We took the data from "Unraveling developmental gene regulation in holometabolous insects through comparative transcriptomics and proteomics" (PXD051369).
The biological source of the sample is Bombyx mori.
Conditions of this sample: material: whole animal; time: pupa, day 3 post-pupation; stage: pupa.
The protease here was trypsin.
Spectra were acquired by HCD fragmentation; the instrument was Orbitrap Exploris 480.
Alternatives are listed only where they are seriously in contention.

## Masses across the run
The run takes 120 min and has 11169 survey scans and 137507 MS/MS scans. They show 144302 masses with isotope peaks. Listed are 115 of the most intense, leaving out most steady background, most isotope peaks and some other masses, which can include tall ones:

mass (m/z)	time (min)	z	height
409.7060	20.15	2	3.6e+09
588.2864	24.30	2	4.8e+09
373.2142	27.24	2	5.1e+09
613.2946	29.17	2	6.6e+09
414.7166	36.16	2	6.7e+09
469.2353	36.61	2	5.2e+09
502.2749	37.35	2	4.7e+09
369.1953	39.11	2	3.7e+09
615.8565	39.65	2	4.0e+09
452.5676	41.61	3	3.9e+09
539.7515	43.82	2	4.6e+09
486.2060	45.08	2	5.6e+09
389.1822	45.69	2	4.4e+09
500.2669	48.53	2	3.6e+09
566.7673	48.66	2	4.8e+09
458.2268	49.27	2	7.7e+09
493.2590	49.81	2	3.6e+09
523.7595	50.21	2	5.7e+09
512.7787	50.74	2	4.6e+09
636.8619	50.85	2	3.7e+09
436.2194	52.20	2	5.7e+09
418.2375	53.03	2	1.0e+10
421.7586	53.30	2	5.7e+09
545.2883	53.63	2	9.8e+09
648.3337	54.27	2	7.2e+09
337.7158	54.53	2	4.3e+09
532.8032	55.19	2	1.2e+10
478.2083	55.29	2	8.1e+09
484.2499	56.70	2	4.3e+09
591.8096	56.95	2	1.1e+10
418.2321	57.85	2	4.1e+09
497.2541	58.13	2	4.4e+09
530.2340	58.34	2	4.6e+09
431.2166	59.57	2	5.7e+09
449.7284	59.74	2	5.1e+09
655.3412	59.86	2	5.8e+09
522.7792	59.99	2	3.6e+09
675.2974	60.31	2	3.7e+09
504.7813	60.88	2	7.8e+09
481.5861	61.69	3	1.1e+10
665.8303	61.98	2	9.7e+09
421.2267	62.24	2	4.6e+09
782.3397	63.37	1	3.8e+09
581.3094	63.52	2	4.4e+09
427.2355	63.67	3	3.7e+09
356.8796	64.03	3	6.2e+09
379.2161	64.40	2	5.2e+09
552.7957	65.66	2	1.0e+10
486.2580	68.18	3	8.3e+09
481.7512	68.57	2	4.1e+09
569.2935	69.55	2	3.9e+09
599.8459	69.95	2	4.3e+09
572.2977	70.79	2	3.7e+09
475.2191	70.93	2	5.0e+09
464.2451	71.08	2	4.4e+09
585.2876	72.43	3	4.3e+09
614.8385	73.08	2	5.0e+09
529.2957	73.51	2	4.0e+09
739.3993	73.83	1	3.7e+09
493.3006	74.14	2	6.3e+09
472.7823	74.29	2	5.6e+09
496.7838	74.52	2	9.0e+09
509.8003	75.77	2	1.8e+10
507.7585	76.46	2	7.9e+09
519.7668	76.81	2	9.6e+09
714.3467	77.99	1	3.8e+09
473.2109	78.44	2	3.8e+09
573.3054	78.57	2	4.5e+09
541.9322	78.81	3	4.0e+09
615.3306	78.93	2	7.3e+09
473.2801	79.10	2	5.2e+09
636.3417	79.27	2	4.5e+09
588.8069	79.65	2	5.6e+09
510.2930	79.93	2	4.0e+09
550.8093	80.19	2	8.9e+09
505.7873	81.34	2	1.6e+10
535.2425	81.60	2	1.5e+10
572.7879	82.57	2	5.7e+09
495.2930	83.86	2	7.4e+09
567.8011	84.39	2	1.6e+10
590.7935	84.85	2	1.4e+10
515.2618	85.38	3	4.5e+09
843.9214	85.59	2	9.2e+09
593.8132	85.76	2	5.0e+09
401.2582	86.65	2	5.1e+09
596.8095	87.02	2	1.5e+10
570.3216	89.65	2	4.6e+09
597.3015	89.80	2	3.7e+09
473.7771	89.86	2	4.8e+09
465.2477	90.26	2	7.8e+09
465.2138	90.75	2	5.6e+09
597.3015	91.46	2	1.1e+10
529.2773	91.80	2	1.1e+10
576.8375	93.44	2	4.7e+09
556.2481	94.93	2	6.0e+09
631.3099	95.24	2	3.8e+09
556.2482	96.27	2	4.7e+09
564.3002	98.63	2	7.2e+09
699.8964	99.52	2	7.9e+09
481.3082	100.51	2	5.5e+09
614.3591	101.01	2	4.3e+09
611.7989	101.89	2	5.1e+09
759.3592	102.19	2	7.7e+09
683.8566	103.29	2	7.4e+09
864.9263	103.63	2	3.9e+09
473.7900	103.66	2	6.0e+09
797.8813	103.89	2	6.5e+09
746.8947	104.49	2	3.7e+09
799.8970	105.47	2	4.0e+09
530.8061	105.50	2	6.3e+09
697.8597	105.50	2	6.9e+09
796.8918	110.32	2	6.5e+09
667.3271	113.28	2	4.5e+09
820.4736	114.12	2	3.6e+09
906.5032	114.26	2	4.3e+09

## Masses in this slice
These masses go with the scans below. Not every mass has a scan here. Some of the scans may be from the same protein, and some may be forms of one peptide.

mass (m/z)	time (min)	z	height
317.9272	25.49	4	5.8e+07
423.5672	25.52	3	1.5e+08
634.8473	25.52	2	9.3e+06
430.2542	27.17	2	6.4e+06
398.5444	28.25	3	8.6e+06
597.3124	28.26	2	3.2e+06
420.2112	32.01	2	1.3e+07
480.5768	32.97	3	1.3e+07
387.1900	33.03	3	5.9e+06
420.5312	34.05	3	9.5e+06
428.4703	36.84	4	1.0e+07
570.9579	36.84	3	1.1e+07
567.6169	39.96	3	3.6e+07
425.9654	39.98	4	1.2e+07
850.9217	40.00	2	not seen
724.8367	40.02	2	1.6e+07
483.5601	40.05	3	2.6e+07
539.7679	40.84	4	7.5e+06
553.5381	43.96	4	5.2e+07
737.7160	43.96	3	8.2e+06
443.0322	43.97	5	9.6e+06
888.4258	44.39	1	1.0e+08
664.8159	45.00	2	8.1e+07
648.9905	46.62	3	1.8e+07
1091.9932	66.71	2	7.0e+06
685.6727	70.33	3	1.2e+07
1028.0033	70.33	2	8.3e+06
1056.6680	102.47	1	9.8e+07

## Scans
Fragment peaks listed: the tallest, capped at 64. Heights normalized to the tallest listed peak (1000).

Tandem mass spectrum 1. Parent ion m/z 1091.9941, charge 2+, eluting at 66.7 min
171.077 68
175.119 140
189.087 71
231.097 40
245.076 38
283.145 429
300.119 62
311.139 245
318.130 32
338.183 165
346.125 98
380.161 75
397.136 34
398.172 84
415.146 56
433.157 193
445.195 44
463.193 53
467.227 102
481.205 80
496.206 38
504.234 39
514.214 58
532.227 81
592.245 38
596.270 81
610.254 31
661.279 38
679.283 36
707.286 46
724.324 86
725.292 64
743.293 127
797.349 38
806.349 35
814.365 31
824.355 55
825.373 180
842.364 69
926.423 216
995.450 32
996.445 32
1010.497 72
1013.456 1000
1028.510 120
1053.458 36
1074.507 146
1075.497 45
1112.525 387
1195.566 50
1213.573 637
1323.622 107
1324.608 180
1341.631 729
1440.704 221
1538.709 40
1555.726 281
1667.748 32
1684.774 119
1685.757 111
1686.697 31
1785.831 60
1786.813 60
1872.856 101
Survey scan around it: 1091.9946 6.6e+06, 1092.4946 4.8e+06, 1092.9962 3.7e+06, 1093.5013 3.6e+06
Possible peptides: {"FYSTEDVQTVSTTQEEYR": "99%"}
From: Titin (A0A8R2R2V0)
Peak identities: 1013.456: y_8; 1341.631: y_11; 1213.573: y_10; 283.145: a_2; 1112.525: y_9; 1555.726: y_13; 311.139: b_2; 1440.704: y_12; 926.423: y_7; 433.157: int(STED); 825.373: y_6; 1324.608: y_11-17; 338.183: y_2; 175.119: y_1; 743.293: b_6; 1684.774: y_14; 1323.622: y_11-18; 467.227: y_3; 1872.856: y_16; 346.125: int(TED); 724.324: y_5; 398.172: b_3; 596.270: y_4; 481.205: b_4-18; 380.161: b_3-18; 189.087: int(ST); 842.364: b_7; 171.077: int(ST-18); 300.119: int(STE-18); 1785.831: y_15; 824.355: b_7-18; 1195.566: y_10-18; 445.195: int(TEDV); 231.097: int(TE); 1538.709: y_13-17; 245.076: int(ED); 1053.458: b_9-18; 996.445: y_8-18 iso1; 1667.748: y_14-17; 318.130: int(STE); 995.450: y_8-18; 610.254: b_5-18; 814.365: a_7

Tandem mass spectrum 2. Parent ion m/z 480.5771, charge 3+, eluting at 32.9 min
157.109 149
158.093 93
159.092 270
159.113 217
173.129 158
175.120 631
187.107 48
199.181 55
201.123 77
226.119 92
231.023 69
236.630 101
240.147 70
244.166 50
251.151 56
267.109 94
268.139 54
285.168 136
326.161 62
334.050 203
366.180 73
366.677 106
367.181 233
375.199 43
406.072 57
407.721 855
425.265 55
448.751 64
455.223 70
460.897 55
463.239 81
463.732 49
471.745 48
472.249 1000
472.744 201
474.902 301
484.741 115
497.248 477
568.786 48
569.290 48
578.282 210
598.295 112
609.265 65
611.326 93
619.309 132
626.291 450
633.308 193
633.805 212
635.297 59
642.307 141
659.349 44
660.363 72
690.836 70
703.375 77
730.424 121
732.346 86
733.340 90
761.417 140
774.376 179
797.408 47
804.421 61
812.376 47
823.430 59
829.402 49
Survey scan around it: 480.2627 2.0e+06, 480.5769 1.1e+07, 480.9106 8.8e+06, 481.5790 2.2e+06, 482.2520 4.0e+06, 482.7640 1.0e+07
Possible peptides: {"RQPDEWRPAER": "99%"}
From: Titin (A0A8R2R2V0)
Peak identities: 472.249: y_4; 407.721: y_6^2; 175.120: y_1; 497.248: b_4; 626.291: b_5; 474.902: precursor-17^3; 159.092: imm(W); 633.805: y_10-17^2; 578.282: y_9^2; 633.308: b_10^2; 157.109: y_1-18; 642.307: y_10^2; 285.168: b_2; 484.741: b_7^2; 598.295: a_5; 236.630: y_4^2; 611.326: y_5-17; 158.093: y_1-17; 226.119: int(QP); 463.239: y_7-18^2; 455.223: y_4-17; 609.265: b_5-17; 268.139: b_2-17; 463.732: y_7-17^2; 569.290: b_9^2 iso1; 568.786: b_9^2; 812.376: b_6; 797.408: y_6-17; 375.199: y_3

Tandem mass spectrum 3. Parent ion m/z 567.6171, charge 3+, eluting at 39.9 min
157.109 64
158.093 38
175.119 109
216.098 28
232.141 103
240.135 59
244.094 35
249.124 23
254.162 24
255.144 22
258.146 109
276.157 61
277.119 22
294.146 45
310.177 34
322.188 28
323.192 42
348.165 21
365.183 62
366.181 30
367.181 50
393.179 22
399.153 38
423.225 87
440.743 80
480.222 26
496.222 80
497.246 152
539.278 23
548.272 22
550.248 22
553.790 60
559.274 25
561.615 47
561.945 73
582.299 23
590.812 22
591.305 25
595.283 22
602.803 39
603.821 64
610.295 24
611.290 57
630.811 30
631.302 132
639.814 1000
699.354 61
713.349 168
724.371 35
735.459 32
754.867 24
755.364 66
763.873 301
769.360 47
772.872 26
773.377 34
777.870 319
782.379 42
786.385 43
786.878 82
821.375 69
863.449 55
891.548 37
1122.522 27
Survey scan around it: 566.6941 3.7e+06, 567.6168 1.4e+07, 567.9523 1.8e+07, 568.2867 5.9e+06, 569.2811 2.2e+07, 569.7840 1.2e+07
Possible peptides: {"RPQDNLRPEGDFEK": "99%"}
From: Titin (A0A8R2R2V0)
Peak identities: 639.814: b_11^2; 777.870: b_13^2; 763.873: y_13-18^2; 713.349: b_12^2; 497.246: b_4; 631.302: b_11-17^2; 258.146: y_2-18; 423.225: y_3; 440.743: b_7^2; 561.945: precursor-17^3; 821.375: y_7; 276.157: y_2; 553.790: b_9^2; 611.290: b_5; 863.449: b_7-17; 769.360: b_13-17^2; 561.615: precursor-18^3; 602.803: y_10^2; 399.153: int(PEGD); 724.371: b_6; 244.094: int(QD); 773.377: y_13^2 iso1; 630.811: b_11-18^2; 216.098: int(QD-28); 772.872: y_13^2; 480.222: b_4-17; 254.162: b_2; 582.299: b_10^2; 249.124: b_4^2; 277.119: int(FE)

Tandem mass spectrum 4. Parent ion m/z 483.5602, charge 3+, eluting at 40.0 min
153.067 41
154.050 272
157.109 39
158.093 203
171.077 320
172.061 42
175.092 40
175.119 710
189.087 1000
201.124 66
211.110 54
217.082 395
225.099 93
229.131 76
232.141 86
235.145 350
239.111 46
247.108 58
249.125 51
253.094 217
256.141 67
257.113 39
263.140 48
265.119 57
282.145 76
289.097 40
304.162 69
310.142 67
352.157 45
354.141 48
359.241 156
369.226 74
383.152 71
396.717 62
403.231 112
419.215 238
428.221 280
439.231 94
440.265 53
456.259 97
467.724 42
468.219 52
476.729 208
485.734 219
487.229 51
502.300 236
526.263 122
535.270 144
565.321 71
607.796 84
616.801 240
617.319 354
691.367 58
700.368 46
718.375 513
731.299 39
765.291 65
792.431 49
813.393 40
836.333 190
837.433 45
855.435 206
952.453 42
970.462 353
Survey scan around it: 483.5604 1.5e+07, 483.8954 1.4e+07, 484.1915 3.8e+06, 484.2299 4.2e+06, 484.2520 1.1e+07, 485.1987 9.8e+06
Possible peptides: {"SEYVDHTDVVER": "99%"}
From: Titin (A0A8R2R2V0)
Peak identities: 189.087: a_2; 175.119: y_1; 718.375: y_6; 217.082: b_2; 970.462: y_8; 235.145: int(YV-28); 428.221: y_7^2; 616.801: y_10^2; 419.215: y_7-18^2; 502.300: y_4; 485.734: y_8^2; 253.094: int(DH); 476.729: y_8-18^2; 855.435: y_7; 158.093: y_1-17; 535.270: y_9^2; 526.263: y_9-18^2; 403.231: y_3; 225.099: int(DH-28); 607.796: y_10-18^2; 304.162: y_2; 354.141: int(DHT); 263.140: int(YV); 700.368: y_6-18; 952.453: y_8-18; 157.109: y_1-18; 731.299: b_6

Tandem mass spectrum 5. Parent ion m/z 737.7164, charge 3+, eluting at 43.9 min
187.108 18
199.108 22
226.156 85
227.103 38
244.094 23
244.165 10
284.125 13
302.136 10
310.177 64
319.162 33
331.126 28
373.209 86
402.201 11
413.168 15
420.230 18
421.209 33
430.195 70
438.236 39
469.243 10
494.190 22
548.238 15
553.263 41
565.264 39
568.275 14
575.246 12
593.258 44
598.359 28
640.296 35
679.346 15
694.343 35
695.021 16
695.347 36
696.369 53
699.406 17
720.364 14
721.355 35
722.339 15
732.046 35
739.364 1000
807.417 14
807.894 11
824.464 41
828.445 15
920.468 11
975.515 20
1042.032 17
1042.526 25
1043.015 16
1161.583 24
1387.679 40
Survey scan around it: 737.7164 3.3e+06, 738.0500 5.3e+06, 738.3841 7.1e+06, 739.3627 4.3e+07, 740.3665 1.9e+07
Possible peptides: {"KPQDNLKPEGEFETPKPEK": "99%"}
From: Titin (A0A8R2R2V0)
Peak identities: 373.209: y_3; 226.156: b_2; 696.369: b_6; 824.464: b_7; 1387.679: y_12; 694.343: y_12^2; 732.046: precursor-17^3; 598.359: y_5; 1042.526: y_18^2 iso1; 1161.583: y_10; 975.515: y_8; 187.108: y_3^2; 699.406: y_6; 1042.032: y_18^2; 695.021: y_18^3; 413.168: int(PEGE); 679.346: b_6-17; 828.445: y_7; 568.275: int(PQDNL); 284.125: int(PEG); 920.468: y_16-18^2; 469.243: b_4

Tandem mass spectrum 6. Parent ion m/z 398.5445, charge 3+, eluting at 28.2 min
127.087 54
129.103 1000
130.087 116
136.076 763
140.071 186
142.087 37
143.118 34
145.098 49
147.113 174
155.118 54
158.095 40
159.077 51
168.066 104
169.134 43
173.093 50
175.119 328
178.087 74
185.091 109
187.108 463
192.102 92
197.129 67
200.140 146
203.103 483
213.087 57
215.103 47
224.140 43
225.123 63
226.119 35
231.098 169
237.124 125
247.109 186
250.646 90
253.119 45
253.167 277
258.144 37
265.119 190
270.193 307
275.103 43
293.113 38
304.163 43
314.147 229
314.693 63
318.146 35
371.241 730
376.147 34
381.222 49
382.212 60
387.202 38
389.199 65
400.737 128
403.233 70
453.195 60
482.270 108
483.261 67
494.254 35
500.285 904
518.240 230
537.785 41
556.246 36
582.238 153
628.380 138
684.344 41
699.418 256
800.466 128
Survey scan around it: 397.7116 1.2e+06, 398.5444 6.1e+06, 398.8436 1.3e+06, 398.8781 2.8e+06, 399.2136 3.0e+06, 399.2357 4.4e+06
Possible peptides: {"TEYTAKPVER": "99%"}
From: Titin (A0A8R2R2V0)
Peak identities: 500.285: y_4; 136.076: imm(Y); 203.103: a_2; 175.119: y_1; 699.418: y_6; 231.098: b_2; 628.380: y_5; 800.466: y_7; 400.737: y_7^2; 482.270: y_8^2; 250.646: y_4^2; 403.233: y_3; 483.261: y_4-17; 314.693: y_5^2; 213.087: b_2-18; 304.163: y_2; 537.785: y_9-18^2; 158.095: y_1-17

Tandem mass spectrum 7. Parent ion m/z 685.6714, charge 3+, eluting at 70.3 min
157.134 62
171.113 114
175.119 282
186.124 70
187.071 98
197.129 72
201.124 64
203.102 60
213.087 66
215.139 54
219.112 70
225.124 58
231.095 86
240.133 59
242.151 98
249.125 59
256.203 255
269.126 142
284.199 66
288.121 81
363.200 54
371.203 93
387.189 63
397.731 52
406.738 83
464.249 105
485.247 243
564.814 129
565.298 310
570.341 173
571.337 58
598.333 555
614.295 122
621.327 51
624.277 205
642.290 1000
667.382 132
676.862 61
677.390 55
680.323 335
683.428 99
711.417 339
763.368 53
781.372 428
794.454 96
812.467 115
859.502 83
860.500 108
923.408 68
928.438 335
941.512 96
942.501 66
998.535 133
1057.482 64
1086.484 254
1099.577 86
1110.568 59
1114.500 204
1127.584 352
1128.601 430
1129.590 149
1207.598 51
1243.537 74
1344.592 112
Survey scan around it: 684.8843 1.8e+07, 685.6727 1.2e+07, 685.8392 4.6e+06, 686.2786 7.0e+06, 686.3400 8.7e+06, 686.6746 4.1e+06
Possible peptides: {"RVDNIITEGEFTDTTTSR": "99%"}
From: Titin (A0A8R2R2V0)
Peak identities: 598.333: b_5; 781.372: y_7; 1127.584: b_10; 711.417: b_6; 928.438: y_8; 680.323: y_6; 565.298: y_5; 175.119: y_1; 485.247: b_4; 1114.500: y_10; 570.341: a_5; 998.535: b_9; 812.467: b_7; 1344.592: y_12; 464.249: y_4; 187.071: int(EG); 794.454: b_7-18; 941.512: b_8; 371.203: b_3; 1099.577: a_10; 406.738: b_7^2; 288.121: int(TEG); 1243.537: y_11; 197.129: int(IT-18); 1057.482: y_9; 203.102: int(TT); 249.125: int(FT); 215.139: int(IT); 363.200: y_3; 763.368: y_7-18; 397.731: b_7-18^2

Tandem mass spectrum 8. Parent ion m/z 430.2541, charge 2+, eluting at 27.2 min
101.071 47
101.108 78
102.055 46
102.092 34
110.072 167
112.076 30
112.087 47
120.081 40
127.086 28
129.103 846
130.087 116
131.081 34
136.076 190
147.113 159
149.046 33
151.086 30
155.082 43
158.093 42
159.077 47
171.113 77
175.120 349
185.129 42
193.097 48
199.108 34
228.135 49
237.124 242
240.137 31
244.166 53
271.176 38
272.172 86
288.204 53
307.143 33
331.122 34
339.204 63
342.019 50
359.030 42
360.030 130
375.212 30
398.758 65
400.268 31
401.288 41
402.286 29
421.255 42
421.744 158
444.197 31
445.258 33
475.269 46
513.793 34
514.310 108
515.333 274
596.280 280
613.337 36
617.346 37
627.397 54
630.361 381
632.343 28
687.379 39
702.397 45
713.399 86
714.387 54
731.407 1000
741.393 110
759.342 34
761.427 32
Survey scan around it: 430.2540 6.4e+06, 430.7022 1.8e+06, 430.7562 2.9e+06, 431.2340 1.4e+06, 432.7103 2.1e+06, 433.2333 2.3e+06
Possible peptides: {"KTDNLIR": "50%", "KTDNLLR": "50%"}
From: Titin (A0A8R2R2V0)
Peak identities (best match): 731.407: y_6; 630.361: y_5; 175.120: y_1; 515.333: y_4; 421.744: precursor-17^2; 713.399: y_6-18; 101.108: a_1; 714.387: y_6-17; 288.204: y_2; 112.087: imm(R-17); 158.093: y_1-17; 401.288: y_3; 271.176: y_2-17; 613.337: y_5-17

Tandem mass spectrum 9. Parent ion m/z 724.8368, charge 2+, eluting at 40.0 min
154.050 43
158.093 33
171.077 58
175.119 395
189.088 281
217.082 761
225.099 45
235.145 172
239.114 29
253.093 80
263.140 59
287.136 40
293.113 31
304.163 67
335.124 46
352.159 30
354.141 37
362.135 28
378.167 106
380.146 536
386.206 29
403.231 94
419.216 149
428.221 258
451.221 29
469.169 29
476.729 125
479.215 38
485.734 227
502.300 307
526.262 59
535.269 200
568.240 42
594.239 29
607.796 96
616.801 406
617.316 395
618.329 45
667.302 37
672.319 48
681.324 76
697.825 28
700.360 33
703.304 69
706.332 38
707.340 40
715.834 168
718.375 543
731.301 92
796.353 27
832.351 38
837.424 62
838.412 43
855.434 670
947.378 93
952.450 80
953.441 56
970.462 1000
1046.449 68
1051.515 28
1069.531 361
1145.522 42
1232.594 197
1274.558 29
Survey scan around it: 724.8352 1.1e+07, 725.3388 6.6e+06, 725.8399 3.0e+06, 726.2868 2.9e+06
The same neutral mass as scan 4, at another charge and at about the same time. Shared peaks include scan 4's y_4, y_6, y_7, y_7^2, y_8, y_8^2, y_9^2 and y_10^2.
Possible peptides: {"SEYVDHTDVVER": "99%"}
From: Titin (A0A8R2R2V0)
Peak identities: 970.462: y_8; 217.082: b_2; 855.434: y_7; 718.375: y_6; 380.146: b_3; 616.801: y_10^2; 175.119: y_1; 1069.531: y_9; 502.300: y_4; 189.088: a_2; 428.221: y_7^2; 485.734: y_8^2; 535.269: y_9^2; 1232.594: y_10; 235.145: int(YV-28); 715.834: precursor-18^2; 419.216: y_7-18^2; 476.729: y_8-18^2; 378.167: int(YVD); 607.796: y_10-18^2; 403.231: y_3; 947.378: b_8; 731.301: b_6; 253.093: int(DH); 952.450: y_8-18; 681.324: y_11^2; 703.304: a_6; 1046.449: b_9; 304.163: y_2; 837.424: y_7-18; 526.262: y_9-18^2; 263.140: int(YV); 953.441: y_8-17; 672.319: y_11-18^2; 225.099: int(DH-28); 838.412: y_7-17; 1145.522: b_10; 287.136: y_2-17; 479.215: b_4; 832.351: b_7; 354.141: int(DHT); 700.360: y_6-18; 158.093: y_1-17; 293.113: int(EY); 451.221: a_4; 594.239: b_5; 386.206: y_3-17; 469.169: int(DHTD); 239.114: int(HT); 1274.558: b_11; 362.135: b_3-18; 1051.515: y_9-18

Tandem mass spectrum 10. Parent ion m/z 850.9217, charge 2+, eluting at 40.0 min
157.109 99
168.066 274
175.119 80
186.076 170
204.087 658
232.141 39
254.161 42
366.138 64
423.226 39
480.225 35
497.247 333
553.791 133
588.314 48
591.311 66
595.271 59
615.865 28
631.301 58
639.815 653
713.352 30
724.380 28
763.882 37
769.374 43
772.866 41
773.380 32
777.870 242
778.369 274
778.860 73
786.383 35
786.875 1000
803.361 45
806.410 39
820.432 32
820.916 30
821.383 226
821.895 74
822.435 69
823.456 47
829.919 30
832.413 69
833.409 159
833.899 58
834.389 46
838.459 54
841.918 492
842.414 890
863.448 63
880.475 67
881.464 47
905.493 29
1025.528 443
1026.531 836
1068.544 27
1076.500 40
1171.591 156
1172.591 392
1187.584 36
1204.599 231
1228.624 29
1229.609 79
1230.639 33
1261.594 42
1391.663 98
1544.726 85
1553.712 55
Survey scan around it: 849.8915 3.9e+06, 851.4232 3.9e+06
Same neutral mass as scan 3, at another charge and at about the same time. The peaks in common include scan 3's b_6, b_9^2, b_11^2, b_12^2, b_13^2, y_3, y_7 and y_13^2.
Possible peptides: {"RPQDNLRPEGDFEK": "99%"}
From: Titin (A0A8R2R2V0)
Peak identities: 842.414: precursor-17^2; 639.815: b_11^2; 841.918: precursor-18^2; 497.247: b_4; 778.369: b_13^2 iso1; 777.870: b_13^2; 1204.599: y_10; 821.383: y_7; 553.791: b_9^2; 1544.726: y_13; 880.475: b_7; 863.448: b_7-17; 595.271: y_5; 631.301: b_11-17^2; 803.361: y_7-18; 1261.594: b_11-17; 254.161: b_2; 772.866: y_13^2; 423.226: y_3; 1187.584: y_10-17; 480.225: b_4-17; 713.352: b_12^2; 724.380: b_6

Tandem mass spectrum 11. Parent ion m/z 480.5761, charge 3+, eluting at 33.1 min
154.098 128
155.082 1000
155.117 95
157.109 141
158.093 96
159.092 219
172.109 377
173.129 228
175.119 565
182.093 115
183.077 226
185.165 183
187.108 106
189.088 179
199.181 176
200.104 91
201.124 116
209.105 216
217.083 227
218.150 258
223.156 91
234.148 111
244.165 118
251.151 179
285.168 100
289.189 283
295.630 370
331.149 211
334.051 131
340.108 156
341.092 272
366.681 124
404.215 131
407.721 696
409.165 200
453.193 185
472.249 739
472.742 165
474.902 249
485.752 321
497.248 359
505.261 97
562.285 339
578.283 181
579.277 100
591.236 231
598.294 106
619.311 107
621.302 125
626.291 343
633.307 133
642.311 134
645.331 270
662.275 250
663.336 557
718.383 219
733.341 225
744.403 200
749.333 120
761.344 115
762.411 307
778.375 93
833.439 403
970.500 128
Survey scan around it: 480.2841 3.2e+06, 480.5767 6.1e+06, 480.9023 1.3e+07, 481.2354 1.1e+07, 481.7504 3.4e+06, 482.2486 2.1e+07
The same precursor as scan 2 and at about the same time. Shared peaks include that scan's b_4, b_5, b_10^2, y_1, y_4, y_6^2, y_9^2 and y_10^2.
Possible peptides: {"RQPDEWRPAER": "99%"}
From: Titin (A0A8R2R2V0)
Peak identities: 472.249: y_4; 407.721: y_6^2; 175.119: y_1; 497.248: b_4; 626.291: b_5; 474.902: precursor-17^3; 159.092: imm(W); 578.283: y_9^2; 157.109: y_1-18; 642.311: y_10^2; 633.307: b_10^2; 598.294: a_5; 285.168: b_2; 158.093: y_1-17

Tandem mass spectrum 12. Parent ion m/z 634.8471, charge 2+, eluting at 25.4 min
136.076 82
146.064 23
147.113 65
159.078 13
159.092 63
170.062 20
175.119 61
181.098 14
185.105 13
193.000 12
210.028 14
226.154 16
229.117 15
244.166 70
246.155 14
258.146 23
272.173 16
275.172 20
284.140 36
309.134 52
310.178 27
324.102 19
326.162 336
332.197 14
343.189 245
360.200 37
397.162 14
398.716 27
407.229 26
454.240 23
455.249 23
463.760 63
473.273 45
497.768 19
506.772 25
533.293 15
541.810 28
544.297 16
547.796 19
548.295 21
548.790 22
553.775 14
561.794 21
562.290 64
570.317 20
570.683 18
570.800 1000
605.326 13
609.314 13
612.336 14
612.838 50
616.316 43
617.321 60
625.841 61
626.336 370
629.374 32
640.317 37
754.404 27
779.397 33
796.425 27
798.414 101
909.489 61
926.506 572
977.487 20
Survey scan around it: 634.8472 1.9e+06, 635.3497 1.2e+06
Possible peptides: {"WRPAERPTQK": "99%"}
From: Titin (A0A8R2R2V0)
Peak identities: 926.506: y_8; 626.336: precursor-17^2; 326.162: b_2-17; 343.189: b_2; 147.113: y_1; 159.092: imm(W); 463.760: y_8^2; 909.489: y_8-17; 625.841: precursor-18^2; 473.273: y_4; 640.317: b_5; 779.397: b_6-17; 629.374: y_5; 541.810: y_9^2; 398.716: b_6^2; 796.425: b_6; 455.249: y_8-17^2; 454.240: int(RPAE); 258.146: y_2-17; 561.794: b_9^2; 275.172: y_2; 977.487: b_8-17; 497.768: b_8^2; 533.293: y_9-17^2

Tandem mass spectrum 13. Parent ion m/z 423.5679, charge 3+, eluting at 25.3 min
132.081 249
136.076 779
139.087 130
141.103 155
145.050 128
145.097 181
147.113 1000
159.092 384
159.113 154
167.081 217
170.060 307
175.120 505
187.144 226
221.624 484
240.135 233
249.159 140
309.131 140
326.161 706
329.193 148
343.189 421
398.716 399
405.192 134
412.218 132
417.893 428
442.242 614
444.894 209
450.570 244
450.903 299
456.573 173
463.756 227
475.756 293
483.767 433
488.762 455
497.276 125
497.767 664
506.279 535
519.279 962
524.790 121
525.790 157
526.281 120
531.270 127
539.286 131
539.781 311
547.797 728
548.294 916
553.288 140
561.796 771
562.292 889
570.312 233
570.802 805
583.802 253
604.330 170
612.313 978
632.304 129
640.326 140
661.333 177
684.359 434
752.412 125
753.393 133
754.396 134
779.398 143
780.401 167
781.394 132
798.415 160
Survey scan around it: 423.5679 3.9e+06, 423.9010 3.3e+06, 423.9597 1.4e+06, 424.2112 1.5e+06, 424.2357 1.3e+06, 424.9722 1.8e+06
The same neutral mass as scan 12, in a different charge state and at about the same time. The peaks in common include scan 12's b_2, b_5, b_6^2, b_8^2, b_9^2, y_1 and y_8^2.
Possible peptides: {"WRPAERPTQK": "95%"}
From: Titin (A0A8R2R2V0)
Peak identities: 147.113: y_1; 562.292: b_9^2 iso1; 561.796: b_9^2; 326.161: b_2-17; 497.767: b_8^2; 488.762: b_8-18^2; 417.893: precursor-17^3; 343.189: b_2; 398.716: b_6^2; 159.092: imm(W); 463.756: y_8^2; 779.398: b_6-17; 553.288: b_9-17^2; 640.326: b_5

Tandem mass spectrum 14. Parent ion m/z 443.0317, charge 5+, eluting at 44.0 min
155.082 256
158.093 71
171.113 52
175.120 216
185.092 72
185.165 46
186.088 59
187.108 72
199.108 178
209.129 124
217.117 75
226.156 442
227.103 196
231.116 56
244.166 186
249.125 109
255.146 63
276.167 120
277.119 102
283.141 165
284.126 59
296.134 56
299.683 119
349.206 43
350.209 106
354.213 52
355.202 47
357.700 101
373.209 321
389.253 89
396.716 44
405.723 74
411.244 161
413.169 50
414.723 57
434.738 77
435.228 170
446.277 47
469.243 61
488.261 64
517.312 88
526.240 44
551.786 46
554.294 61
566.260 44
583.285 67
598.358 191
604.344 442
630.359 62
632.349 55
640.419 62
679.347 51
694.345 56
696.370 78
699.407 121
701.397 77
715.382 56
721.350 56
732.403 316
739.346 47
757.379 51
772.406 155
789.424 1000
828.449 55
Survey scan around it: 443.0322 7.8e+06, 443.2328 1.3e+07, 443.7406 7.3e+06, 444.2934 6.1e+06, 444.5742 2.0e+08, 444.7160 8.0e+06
The same neutral mass as scan 5, at another charge and at about the same time. Shared peaks include that scan's b_4, b_6, y_3, y_3^2, y_5, y_6, y_7 and y_12^2.
Possible peptides: {"KPQDNLKPEGEFETPKPEK": "99%"}
From: Titin (A0A8R2R2V0)
Peak identities: 226.156: b_2; 373.209: y_3; 598.358: y_5; 283.141: b_5-18^2; 209.129: b_2-17; 699.407: y_6; 299.683: y_5^2; 350.209: y_6^2; 696.370: b_6; 405.723: y_7-18^2; 187.108: y_3^2; 583.285: b_5; 488.261: y_8^2; 469.243: b_4; 554.294: b_10^2; 284.126: int(PEG); 414.723: y_7^2; 694.345: y_12^2; 828.449: y_7; 354.213: b_3; 679.347: b_6-17; 413.169: int(PEGE); 355.202: y_3-18; 566.260: b_5-17

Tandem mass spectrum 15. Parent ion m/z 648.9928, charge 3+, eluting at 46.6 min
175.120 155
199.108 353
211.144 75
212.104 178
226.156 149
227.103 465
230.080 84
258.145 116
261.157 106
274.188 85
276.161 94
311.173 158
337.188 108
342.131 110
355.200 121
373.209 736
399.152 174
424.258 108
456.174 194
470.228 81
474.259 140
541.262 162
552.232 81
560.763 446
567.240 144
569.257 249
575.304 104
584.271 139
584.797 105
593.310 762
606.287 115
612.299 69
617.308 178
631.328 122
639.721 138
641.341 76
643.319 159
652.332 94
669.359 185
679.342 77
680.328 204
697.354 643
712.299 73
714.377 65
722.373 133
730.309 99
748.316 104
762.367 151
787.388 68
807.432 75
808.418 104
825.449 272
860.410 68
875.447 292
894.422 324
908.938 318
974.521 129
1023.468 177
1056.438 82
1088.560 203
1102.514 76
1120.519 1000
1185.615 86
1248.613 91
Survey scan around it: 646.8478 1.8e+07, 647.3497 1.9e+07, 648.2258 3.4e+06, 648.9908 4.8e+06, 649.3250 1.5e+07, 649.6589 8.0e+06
Possible peptides: {"KPEDNLKPEGDFTTPEK": "99%"}
From: Titin (A0A8R2R2V0)
Peak identities: 1120.519: y_10; 373.209: y_3; 697.354: b_6; 227.103: b_4-17^2; 560.763: y_10^2; 199.108: int(TP); 894.422: y_8; 908.938: y_16^2; 825.449: b_7; 569.257: int(PEDNL); 680.328: b_6-17; 456.174: int(PEDN); 669.359: a_6; 1023.468: y_9; 399.152: int(PEGD); 643.319: precursor-17^3; 226.156: b_2; 567.240: b_5-17; 474.259: y_4; 584.271: b_5; 722.373: y_6; 355.200: b_3; 258.145: y_2-18; 342.131: int(PED); 337.188: b_3-18; 808.418: b_7-17; 575.304: y_5; 276.161: y_2; 1248.613: y_11; 230.080: int(DN); 470.228: b_4; 679.342: b_6-18; 1102.514: y_10-18; 807.432: b_7-18; 612.299: b_11^2; 860.410: y_15^2
Probably mixed in: IPNVIDEEKNK, 2+, precursor 649.85. Ions: 211.144: b_2; 261.157: y_2; 424.258: b_4; 762.367: y_6; 875.447: y_7; 974.521: y_8; 1088.560: y_9; 1185.615: y_10

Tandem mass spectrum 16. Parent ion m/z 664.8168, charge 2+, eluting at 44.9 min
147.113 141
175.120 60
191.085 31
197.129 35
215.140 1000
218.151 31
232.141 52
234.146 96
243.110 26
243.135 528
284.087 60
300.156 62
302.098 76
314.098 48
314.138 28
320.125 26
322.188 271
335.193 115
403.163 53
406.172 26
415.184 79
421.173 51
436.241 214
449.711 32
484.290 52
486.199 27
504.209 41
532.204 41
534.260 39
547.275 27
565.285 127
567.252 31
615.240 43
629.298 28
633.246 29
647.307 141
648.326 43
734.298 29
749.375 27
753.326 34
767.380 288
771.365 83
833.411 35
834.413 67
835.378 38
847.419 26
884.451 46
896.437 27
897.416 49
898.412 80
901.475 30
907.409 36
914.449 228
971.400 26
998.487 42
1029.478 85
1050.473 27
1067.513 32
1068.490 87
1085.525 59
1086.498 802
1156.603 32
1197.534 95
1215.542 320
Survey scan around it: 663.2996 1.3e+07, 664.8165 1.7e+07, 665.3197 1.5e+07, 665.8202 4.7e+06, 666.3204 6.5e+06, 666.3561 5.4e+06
Possible peptides: {"IEGDFTTETTSK": "99%"}
From: Titin (A0A8R2R2V0)
Peak identities: 215.140: a_2; 1086.498: y_10; 243.135: b_2; 1215.542: y_11; 767.380: y_7; 914.449: y_8; 436.241: y_4; 147.113: y_1; 565.285: y_5; 335.193: y_3; 234.146: y_2; 1197.534: y_11-18; 1068.490: y_10-18; 1029.478: y_9; 415.184: b_4; 302.098: int(EGD); 300.156: b_3; 284.087: int(EGD-18); 421.173: int(GDFT); 897.416: y_8-17; 648.326: y_6-18; 749.375: y_7-18; 547.275: y_5-18; 896.437: y_8-18; 320.125: int(GDF)

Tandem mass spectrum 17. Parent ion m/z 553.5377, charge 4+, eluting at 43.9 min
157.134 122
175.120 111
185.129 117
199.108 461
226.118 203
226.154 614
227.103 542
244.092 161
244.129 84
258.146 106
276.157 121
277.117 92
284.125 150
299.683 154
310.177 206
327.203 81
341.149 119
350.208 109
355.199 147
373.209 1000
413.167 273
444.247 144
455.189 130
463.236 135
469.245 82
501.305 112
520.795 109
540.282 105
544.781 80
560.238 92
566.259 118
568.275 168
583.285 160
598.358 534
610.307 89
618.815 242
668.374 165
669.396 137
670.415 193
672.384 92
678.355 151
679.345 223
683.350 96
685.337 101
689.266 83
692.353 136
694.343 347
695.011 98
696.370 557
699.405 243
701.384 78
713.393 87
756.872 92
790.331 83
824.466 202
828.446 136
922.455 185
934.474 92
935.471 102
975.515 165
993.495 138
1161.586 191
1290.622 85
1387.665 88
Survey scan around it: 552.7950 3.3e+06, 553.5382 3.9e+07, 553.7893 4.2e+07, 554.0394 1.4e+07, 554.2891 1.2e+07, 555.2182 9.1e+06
The same neutral mass as scan 14, at another charge and at about the same time. Recurring here: that scan's b_6, y_3, y_5, y_5^2, y_6, y_6^2, y_7 and y_12^2.
Possible peptides: {"KPQDNLKPEGEFETPKPEK": "99%"}
From: Titin (A0A8R2R2V0)
Peak identities: 373.209: y_3; 226.154: b_2; 696.370: b_6; 227.103: int(PE); 598.358: y_5; 199.108: int(TP); 694.343: y_12^2; 413.167: int(PEGE); 699.405: y_6; 618.815: b_11^2; 679.345: b_6-17; 226.118: b_4-18^2; 824.466: b_7; 1161.586: y_10; 568.275: int(PQDNL); 975.515: y_8; 668.374: a_6; 244.092: int(QD); 583.285: b_5; 299.683: y_5^2; 678.355: b_6-18; 284.125: int(PEG); 355.199: y_3-18; 993.495: y_17^2; 692.353: b_12^2; 828.446: y_7; 463.236: y_12^3; 455.189: int(PQDN); 276.157: y_2; 341.149: int(PQD); 566.259: b_5-17; 501.305: y_4; 350.208: y_6^2; 258.146: y_2-18; 685.337: y_12-18^2; 695.011: y_18^3; 683.350: b_12-18^2; 277.117: int(EF); 756.872: b_13^2; 560.238: int(PEGEF); 610.307: b_11-17^2; 1387.665: y_12; 1290.622: y_11; 469.245: b_4; 327.203: int(TPK)

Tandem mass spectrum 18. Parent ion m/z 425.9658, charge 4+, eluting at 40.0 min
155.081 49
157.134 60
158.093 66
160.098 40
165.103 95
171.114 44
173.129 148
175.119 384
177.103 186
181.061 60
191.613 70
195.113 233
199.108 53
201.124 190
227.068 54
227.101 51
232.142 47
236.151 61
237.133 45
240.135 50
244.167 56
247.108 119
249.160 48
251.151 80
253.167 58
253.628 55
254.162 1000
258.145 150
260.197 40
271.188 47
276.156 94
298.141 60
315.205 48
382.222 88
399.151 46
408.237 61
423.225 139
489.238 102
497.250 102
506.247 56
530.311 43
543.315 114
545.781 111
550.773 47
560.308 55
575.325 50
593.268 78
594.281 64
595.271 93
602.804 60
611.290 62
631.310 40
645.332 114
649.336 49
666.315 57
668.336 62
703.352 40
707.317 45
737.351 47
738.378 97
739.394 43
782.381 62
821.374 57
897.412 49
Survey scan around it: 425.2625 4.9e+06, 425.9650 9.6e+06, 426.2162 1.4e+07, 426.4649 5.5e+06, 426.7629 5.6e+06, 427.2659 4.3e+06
Same neutral mass as scan 3, at another charge and at about the same time. Recurring here: that scan's b_2, b_4, b_5, y_2, y_3, y_7 and y_10^2.
Possible peptides: {"RPQDNLRPEGDFEK": "99%"}
From: Titin (A0A8R2R2V0)
Peak identities: 254.162: b_2; 258.145: y_2-18; 423.225: y_3; 545.781: y_9^2; 489.238: y_8^2; 497.250: b_4; 276.156: y_2; 595.271: y_5; 382.222: b_3; 191.613: b_3^2; 611.290: b_5; 236.151: b_2-18; 298.141: y_5^2; 602.804: y_10^2; 821.374: y_7; 199.108: int(PE-28); 227.101: int(PE); 399.151: int(PEGD); 237.133: b_2-17

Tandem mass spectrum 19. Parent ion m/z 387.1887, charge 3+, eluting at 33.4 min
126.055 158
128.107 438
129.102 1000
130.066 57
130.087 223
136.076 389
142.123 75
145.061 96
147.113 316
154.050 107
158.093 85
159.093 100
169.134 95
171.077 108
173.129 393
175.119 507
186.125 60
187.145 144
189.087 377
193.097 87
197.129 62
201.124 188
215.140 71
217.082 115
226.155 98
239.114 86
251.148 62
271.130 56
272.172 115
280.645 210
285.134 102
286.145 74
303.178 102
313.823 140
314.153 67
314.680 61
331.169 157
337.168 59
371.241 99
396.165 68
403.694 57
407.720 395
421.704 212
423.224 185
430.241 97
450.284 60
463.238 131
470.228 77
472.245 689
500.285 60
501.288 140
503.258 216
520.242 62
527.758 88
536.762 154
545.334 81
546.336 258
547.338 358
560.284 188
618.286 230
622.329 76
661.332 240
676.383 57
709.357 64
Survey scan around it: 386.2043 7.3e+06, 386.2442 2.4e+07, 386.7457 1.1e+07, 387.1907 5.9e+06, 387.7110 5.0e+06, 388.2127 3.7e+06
Possible peptides: {"SEEWRPAER": "99%"}
From: Titin (A0A8R2R2V0)
Peak identities: 175.119: y_1; 407.720: y_6^2; 189.087: a_2; 536.762: y_8^2; 463.238: y_7-18^2; 217.082: b_2; 159.093: imm(W); 527.758: y_8-18^2; 158.093: y_1-17; 314.680: y_5^2

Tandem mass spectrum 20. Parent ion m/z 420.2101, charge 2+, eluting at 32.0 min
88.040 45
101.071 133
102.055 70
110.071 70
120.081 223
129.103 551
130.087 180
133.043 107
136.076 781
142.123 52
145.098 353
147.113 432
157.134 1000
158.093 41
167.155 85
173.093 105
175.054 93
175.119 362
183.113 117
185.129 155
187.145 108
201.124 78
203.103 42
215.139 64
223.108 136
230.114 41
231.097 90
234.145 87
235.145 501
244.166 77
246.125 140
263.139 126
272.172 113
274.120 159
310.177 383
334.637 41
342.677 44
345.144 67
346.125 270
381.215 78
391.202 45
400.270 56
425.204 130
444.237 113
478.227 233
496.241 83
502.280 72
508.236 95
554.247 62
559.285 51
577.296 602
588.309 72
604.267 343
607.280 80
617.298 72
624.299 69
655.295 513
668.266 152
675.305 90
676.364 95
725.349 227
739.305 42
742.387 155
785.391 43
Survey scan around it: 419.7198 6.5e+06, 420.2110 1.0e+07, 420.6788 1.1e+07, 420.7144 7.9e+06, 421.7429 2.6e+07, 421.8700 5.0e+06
Possible peptides: {"AITEDYK": "90%"}
From: Titin (A0A8R2R2V0)
Peak identities: 157.134: a_2; 136.076: imm(Y); 129.103: y_1-18; 655.295: y_5; 147.113: y_1; 310.177: y_2; 346.125: int(TED); 130.087: y_1-17; 185.129: b_2; 425.204: y_3; 675.305: b_6-18; 102.055: imm(E); 554.247: y_4; 88.040: imm(D)

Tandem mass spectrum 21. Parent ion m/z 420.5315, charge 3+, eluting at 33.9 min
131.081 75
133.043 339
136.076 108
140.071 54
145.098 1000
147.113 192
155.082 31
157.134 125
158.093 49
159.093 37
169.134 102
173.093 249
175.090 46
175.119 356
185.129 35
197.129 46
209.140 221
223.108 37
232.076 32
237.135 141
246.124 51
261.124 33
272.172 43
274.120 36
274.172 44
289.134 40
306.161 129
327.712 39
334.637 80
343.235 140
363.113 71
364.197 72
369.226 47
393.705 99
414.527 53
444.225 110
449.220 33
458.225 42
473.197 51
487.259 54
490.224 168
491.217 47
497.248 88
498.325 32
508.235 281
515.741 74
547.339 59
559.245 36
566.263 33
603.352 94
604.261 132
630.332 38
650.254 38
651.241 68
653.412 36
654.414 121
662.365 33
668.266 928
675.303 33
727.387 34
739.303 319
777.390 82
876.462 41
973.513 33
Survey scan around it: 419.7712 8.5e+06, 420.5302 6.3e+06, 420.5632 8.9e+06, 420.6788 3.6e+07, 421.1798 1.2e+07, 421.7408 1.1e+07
Possible peptides: {"QTDEWRPGDR": "90%"}
From: Titin (A0A8R2R2V0)
Peak identities: 175.119: y_1; 444.225: y_4; 393.705: y_6^2; 515.741: y_8^2; 414.527: precursor-18^3; 158.093: y_1-17; 458.225: y_7^2; 159.093: imm(W); 566.263: y_9^2; 449.220: y_7-18^2

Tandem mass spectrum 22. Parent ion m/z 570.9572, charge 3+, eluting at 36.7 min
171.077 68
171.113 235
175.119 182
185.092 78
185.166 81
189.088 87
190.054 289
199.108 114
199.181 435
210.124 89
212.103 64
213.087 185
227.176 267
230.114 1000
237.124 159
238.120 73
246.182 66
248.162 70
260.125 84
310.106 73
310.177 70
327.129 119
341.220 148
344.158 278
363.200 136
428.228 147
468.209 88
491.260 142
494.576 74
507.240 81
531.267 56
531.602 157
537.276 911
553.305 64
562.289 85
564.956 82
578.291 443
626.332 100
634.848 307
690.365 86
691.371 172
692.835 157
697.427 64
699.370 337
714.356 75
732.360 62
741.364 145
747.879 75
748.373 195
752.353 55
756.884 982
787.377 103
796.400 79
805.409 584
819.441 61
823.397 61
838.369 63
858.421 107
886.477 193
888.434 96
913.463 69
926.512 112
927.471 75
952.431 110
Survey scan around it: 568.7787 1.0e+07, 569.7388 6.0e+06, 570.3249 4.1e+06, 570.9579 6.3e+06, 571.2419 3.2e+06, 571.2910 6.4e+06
Possible peptides: {"TPDEWRPAERPTQK": "85%"}
From: Titin (A0A8R2R2V0)
Peak identities: 756.884: y_12^2; 537.276: y_13^3; 805.409: y_13^2; 699.370: y_11^2; 634.848: y_10^2; 171.113: a_2; 748.373: y_12-17^2; 199.108: b_2; 926.512: y_8; 626.332: y_10-17^2; 690.365: y_11-18^2; 564.956: precursor-18^3; 796.400: y_13-18^2; 747.879: y_12-18^2

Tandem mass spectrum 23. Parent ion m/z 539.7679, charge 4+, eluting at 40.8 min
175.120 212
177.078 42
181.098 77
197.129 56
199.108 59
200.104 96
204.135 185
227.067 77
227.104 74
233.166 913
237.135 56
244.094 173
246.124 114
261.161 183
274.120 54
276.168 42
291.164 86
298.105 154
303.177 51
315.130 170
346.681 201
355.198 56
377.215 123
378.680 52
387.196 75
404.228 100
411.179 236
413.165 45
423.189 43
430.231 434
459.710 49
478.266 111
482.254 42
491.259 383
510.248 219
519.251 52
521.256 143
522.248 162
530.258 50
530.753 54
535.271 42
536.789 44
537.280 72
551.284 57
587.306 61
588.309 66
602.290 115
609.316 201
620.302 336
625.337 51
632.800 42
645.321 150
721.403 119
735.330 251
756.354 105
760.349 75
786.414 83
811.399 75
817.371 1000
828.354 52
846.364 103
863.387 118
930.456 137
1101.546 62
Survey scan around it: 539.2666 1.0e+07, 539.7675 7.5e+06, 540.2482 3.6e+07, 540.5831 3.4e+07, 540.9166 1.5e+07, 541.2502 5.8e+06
Possible peptides: {"QKRPEDNLHPEGEFTTTR selected as M+1": "85%"}
From: Titin (A0A8R2R2V0)
Peak identities: 491.259: b_8^2; 510.248: y_9-18^2; 175.120: y_1; 377.215: y_3; 863.387: y_15-17^2; 478.266: y_4; 811.399: y_7; 1101.546: b_9-17; 551.284: b_9-17^2; 519.251: y_9^2; 625.337: y_5; 535.271: precursor-17^4; 276.168: y_2; 482.254: b_8-18^2

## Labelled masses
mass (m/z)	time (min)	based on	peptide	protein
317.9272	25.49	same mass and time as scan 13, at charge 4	WRPAERPTQK	Titin (A0A8R2R2V0)
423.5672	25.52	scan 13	WRPAERPTQK	Titin (A0A8R2R2V0)
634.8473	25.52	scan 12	WRPAERPTQK	Titin (A0A8R2R2V0)
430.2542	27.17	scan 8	KTDNLIR (I or L uncertain)	Titin (A0A8R2R2V0)
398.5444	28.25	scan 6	TEYTAKPVER	Titin (A0A8R2R2V0)
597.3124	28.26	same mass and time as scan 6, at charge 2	TEYTAKPVER	Titin (A0A8R2R2V0)
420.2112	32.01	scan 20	AITEDYK	Titin (A0A8R2R2V0)
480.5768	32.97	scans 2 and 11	RQPDEWRPAER	Titin (A0A8R2R2V0)
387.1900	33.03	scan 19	SEEWRPAER	Titin (A0A8R2R2V0)
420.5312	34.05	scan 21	QTDEWRPGDR	Titin (A0A8R2R2V0)
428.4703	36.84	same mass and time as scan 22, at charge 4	TPDEWRPAERPTQK	Titin (A0A8R2R2V0)
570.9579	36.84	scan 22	TPDEWRPAERPTQK	Titin (A0A8R2R2V0)
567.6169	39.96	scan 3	RPQDNLRPEGDFEK	Titin (A0A8R2R2V0)
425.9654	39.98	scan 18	RPQDNLRPEGDFEK	Titin (A0A8R2R2V0)
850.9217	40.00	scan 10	RPQDNLRPEGDFEK	Titin (A0A8R2R2V0)
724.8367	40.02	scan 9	SEYVDHTDVVER	Titin (A0A8R2R2V0)
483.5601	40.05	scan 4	SEYVDHTDVVER	Titin (A0A8R2R2V0)
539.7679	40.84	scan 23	QKRPEDNLHPEGEFTTTR selected as M+1	Titin (A0A8R2R2V0)
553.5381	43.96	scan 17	KPQDNLKPEGEFETPKPEK	Titin (A0A8R2R2V0)
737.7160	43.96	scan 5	KPQDNLKPEGEFETPKPEK	Titin (A0A8R2R2V0)
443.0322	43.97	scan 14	KPQDNLKPEGEFETPKPEK	Titin (A0A8R2R2V0)
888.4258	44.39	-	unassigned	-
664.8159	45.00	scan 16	IEGDFTTETTSK	Titin (A0A8R2R2V0)
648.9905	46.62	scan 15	KPEDNLKPEGDFTTPEK	Titin (A0A8R2R2V0)
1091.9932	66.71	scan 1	FYSTEDVQTVSTTQEEYR	Titin (A0A8R2R2V0)
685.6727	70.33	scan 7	RVDNIITEGEFTDTTTSR	Titin (A0A8R2R2V0)
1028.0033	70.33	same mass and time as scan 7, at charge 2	RVDNIITEGEFTDTTTSR	Titin (A0A8R2R2V0)
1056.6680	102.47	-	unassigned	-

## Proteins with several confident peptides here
- Scans 1, 2, 3, 4, 5, 6, 7, 8, 9, 10, 11, 12, 13, 14, 15, 16, 17, 18, 19, 20, 21, 22 and 23: 16 peptides of Titin (A0A8R2R2V0). These scans cover residues 1284-1293, 1313-1326, 1343-1351, 1356-1374, 1414-1438, 1472-1488, 1499-1523, 1535-1562, 1574-1597, 1604-1610 and 1648-1665 of its 4171 residues.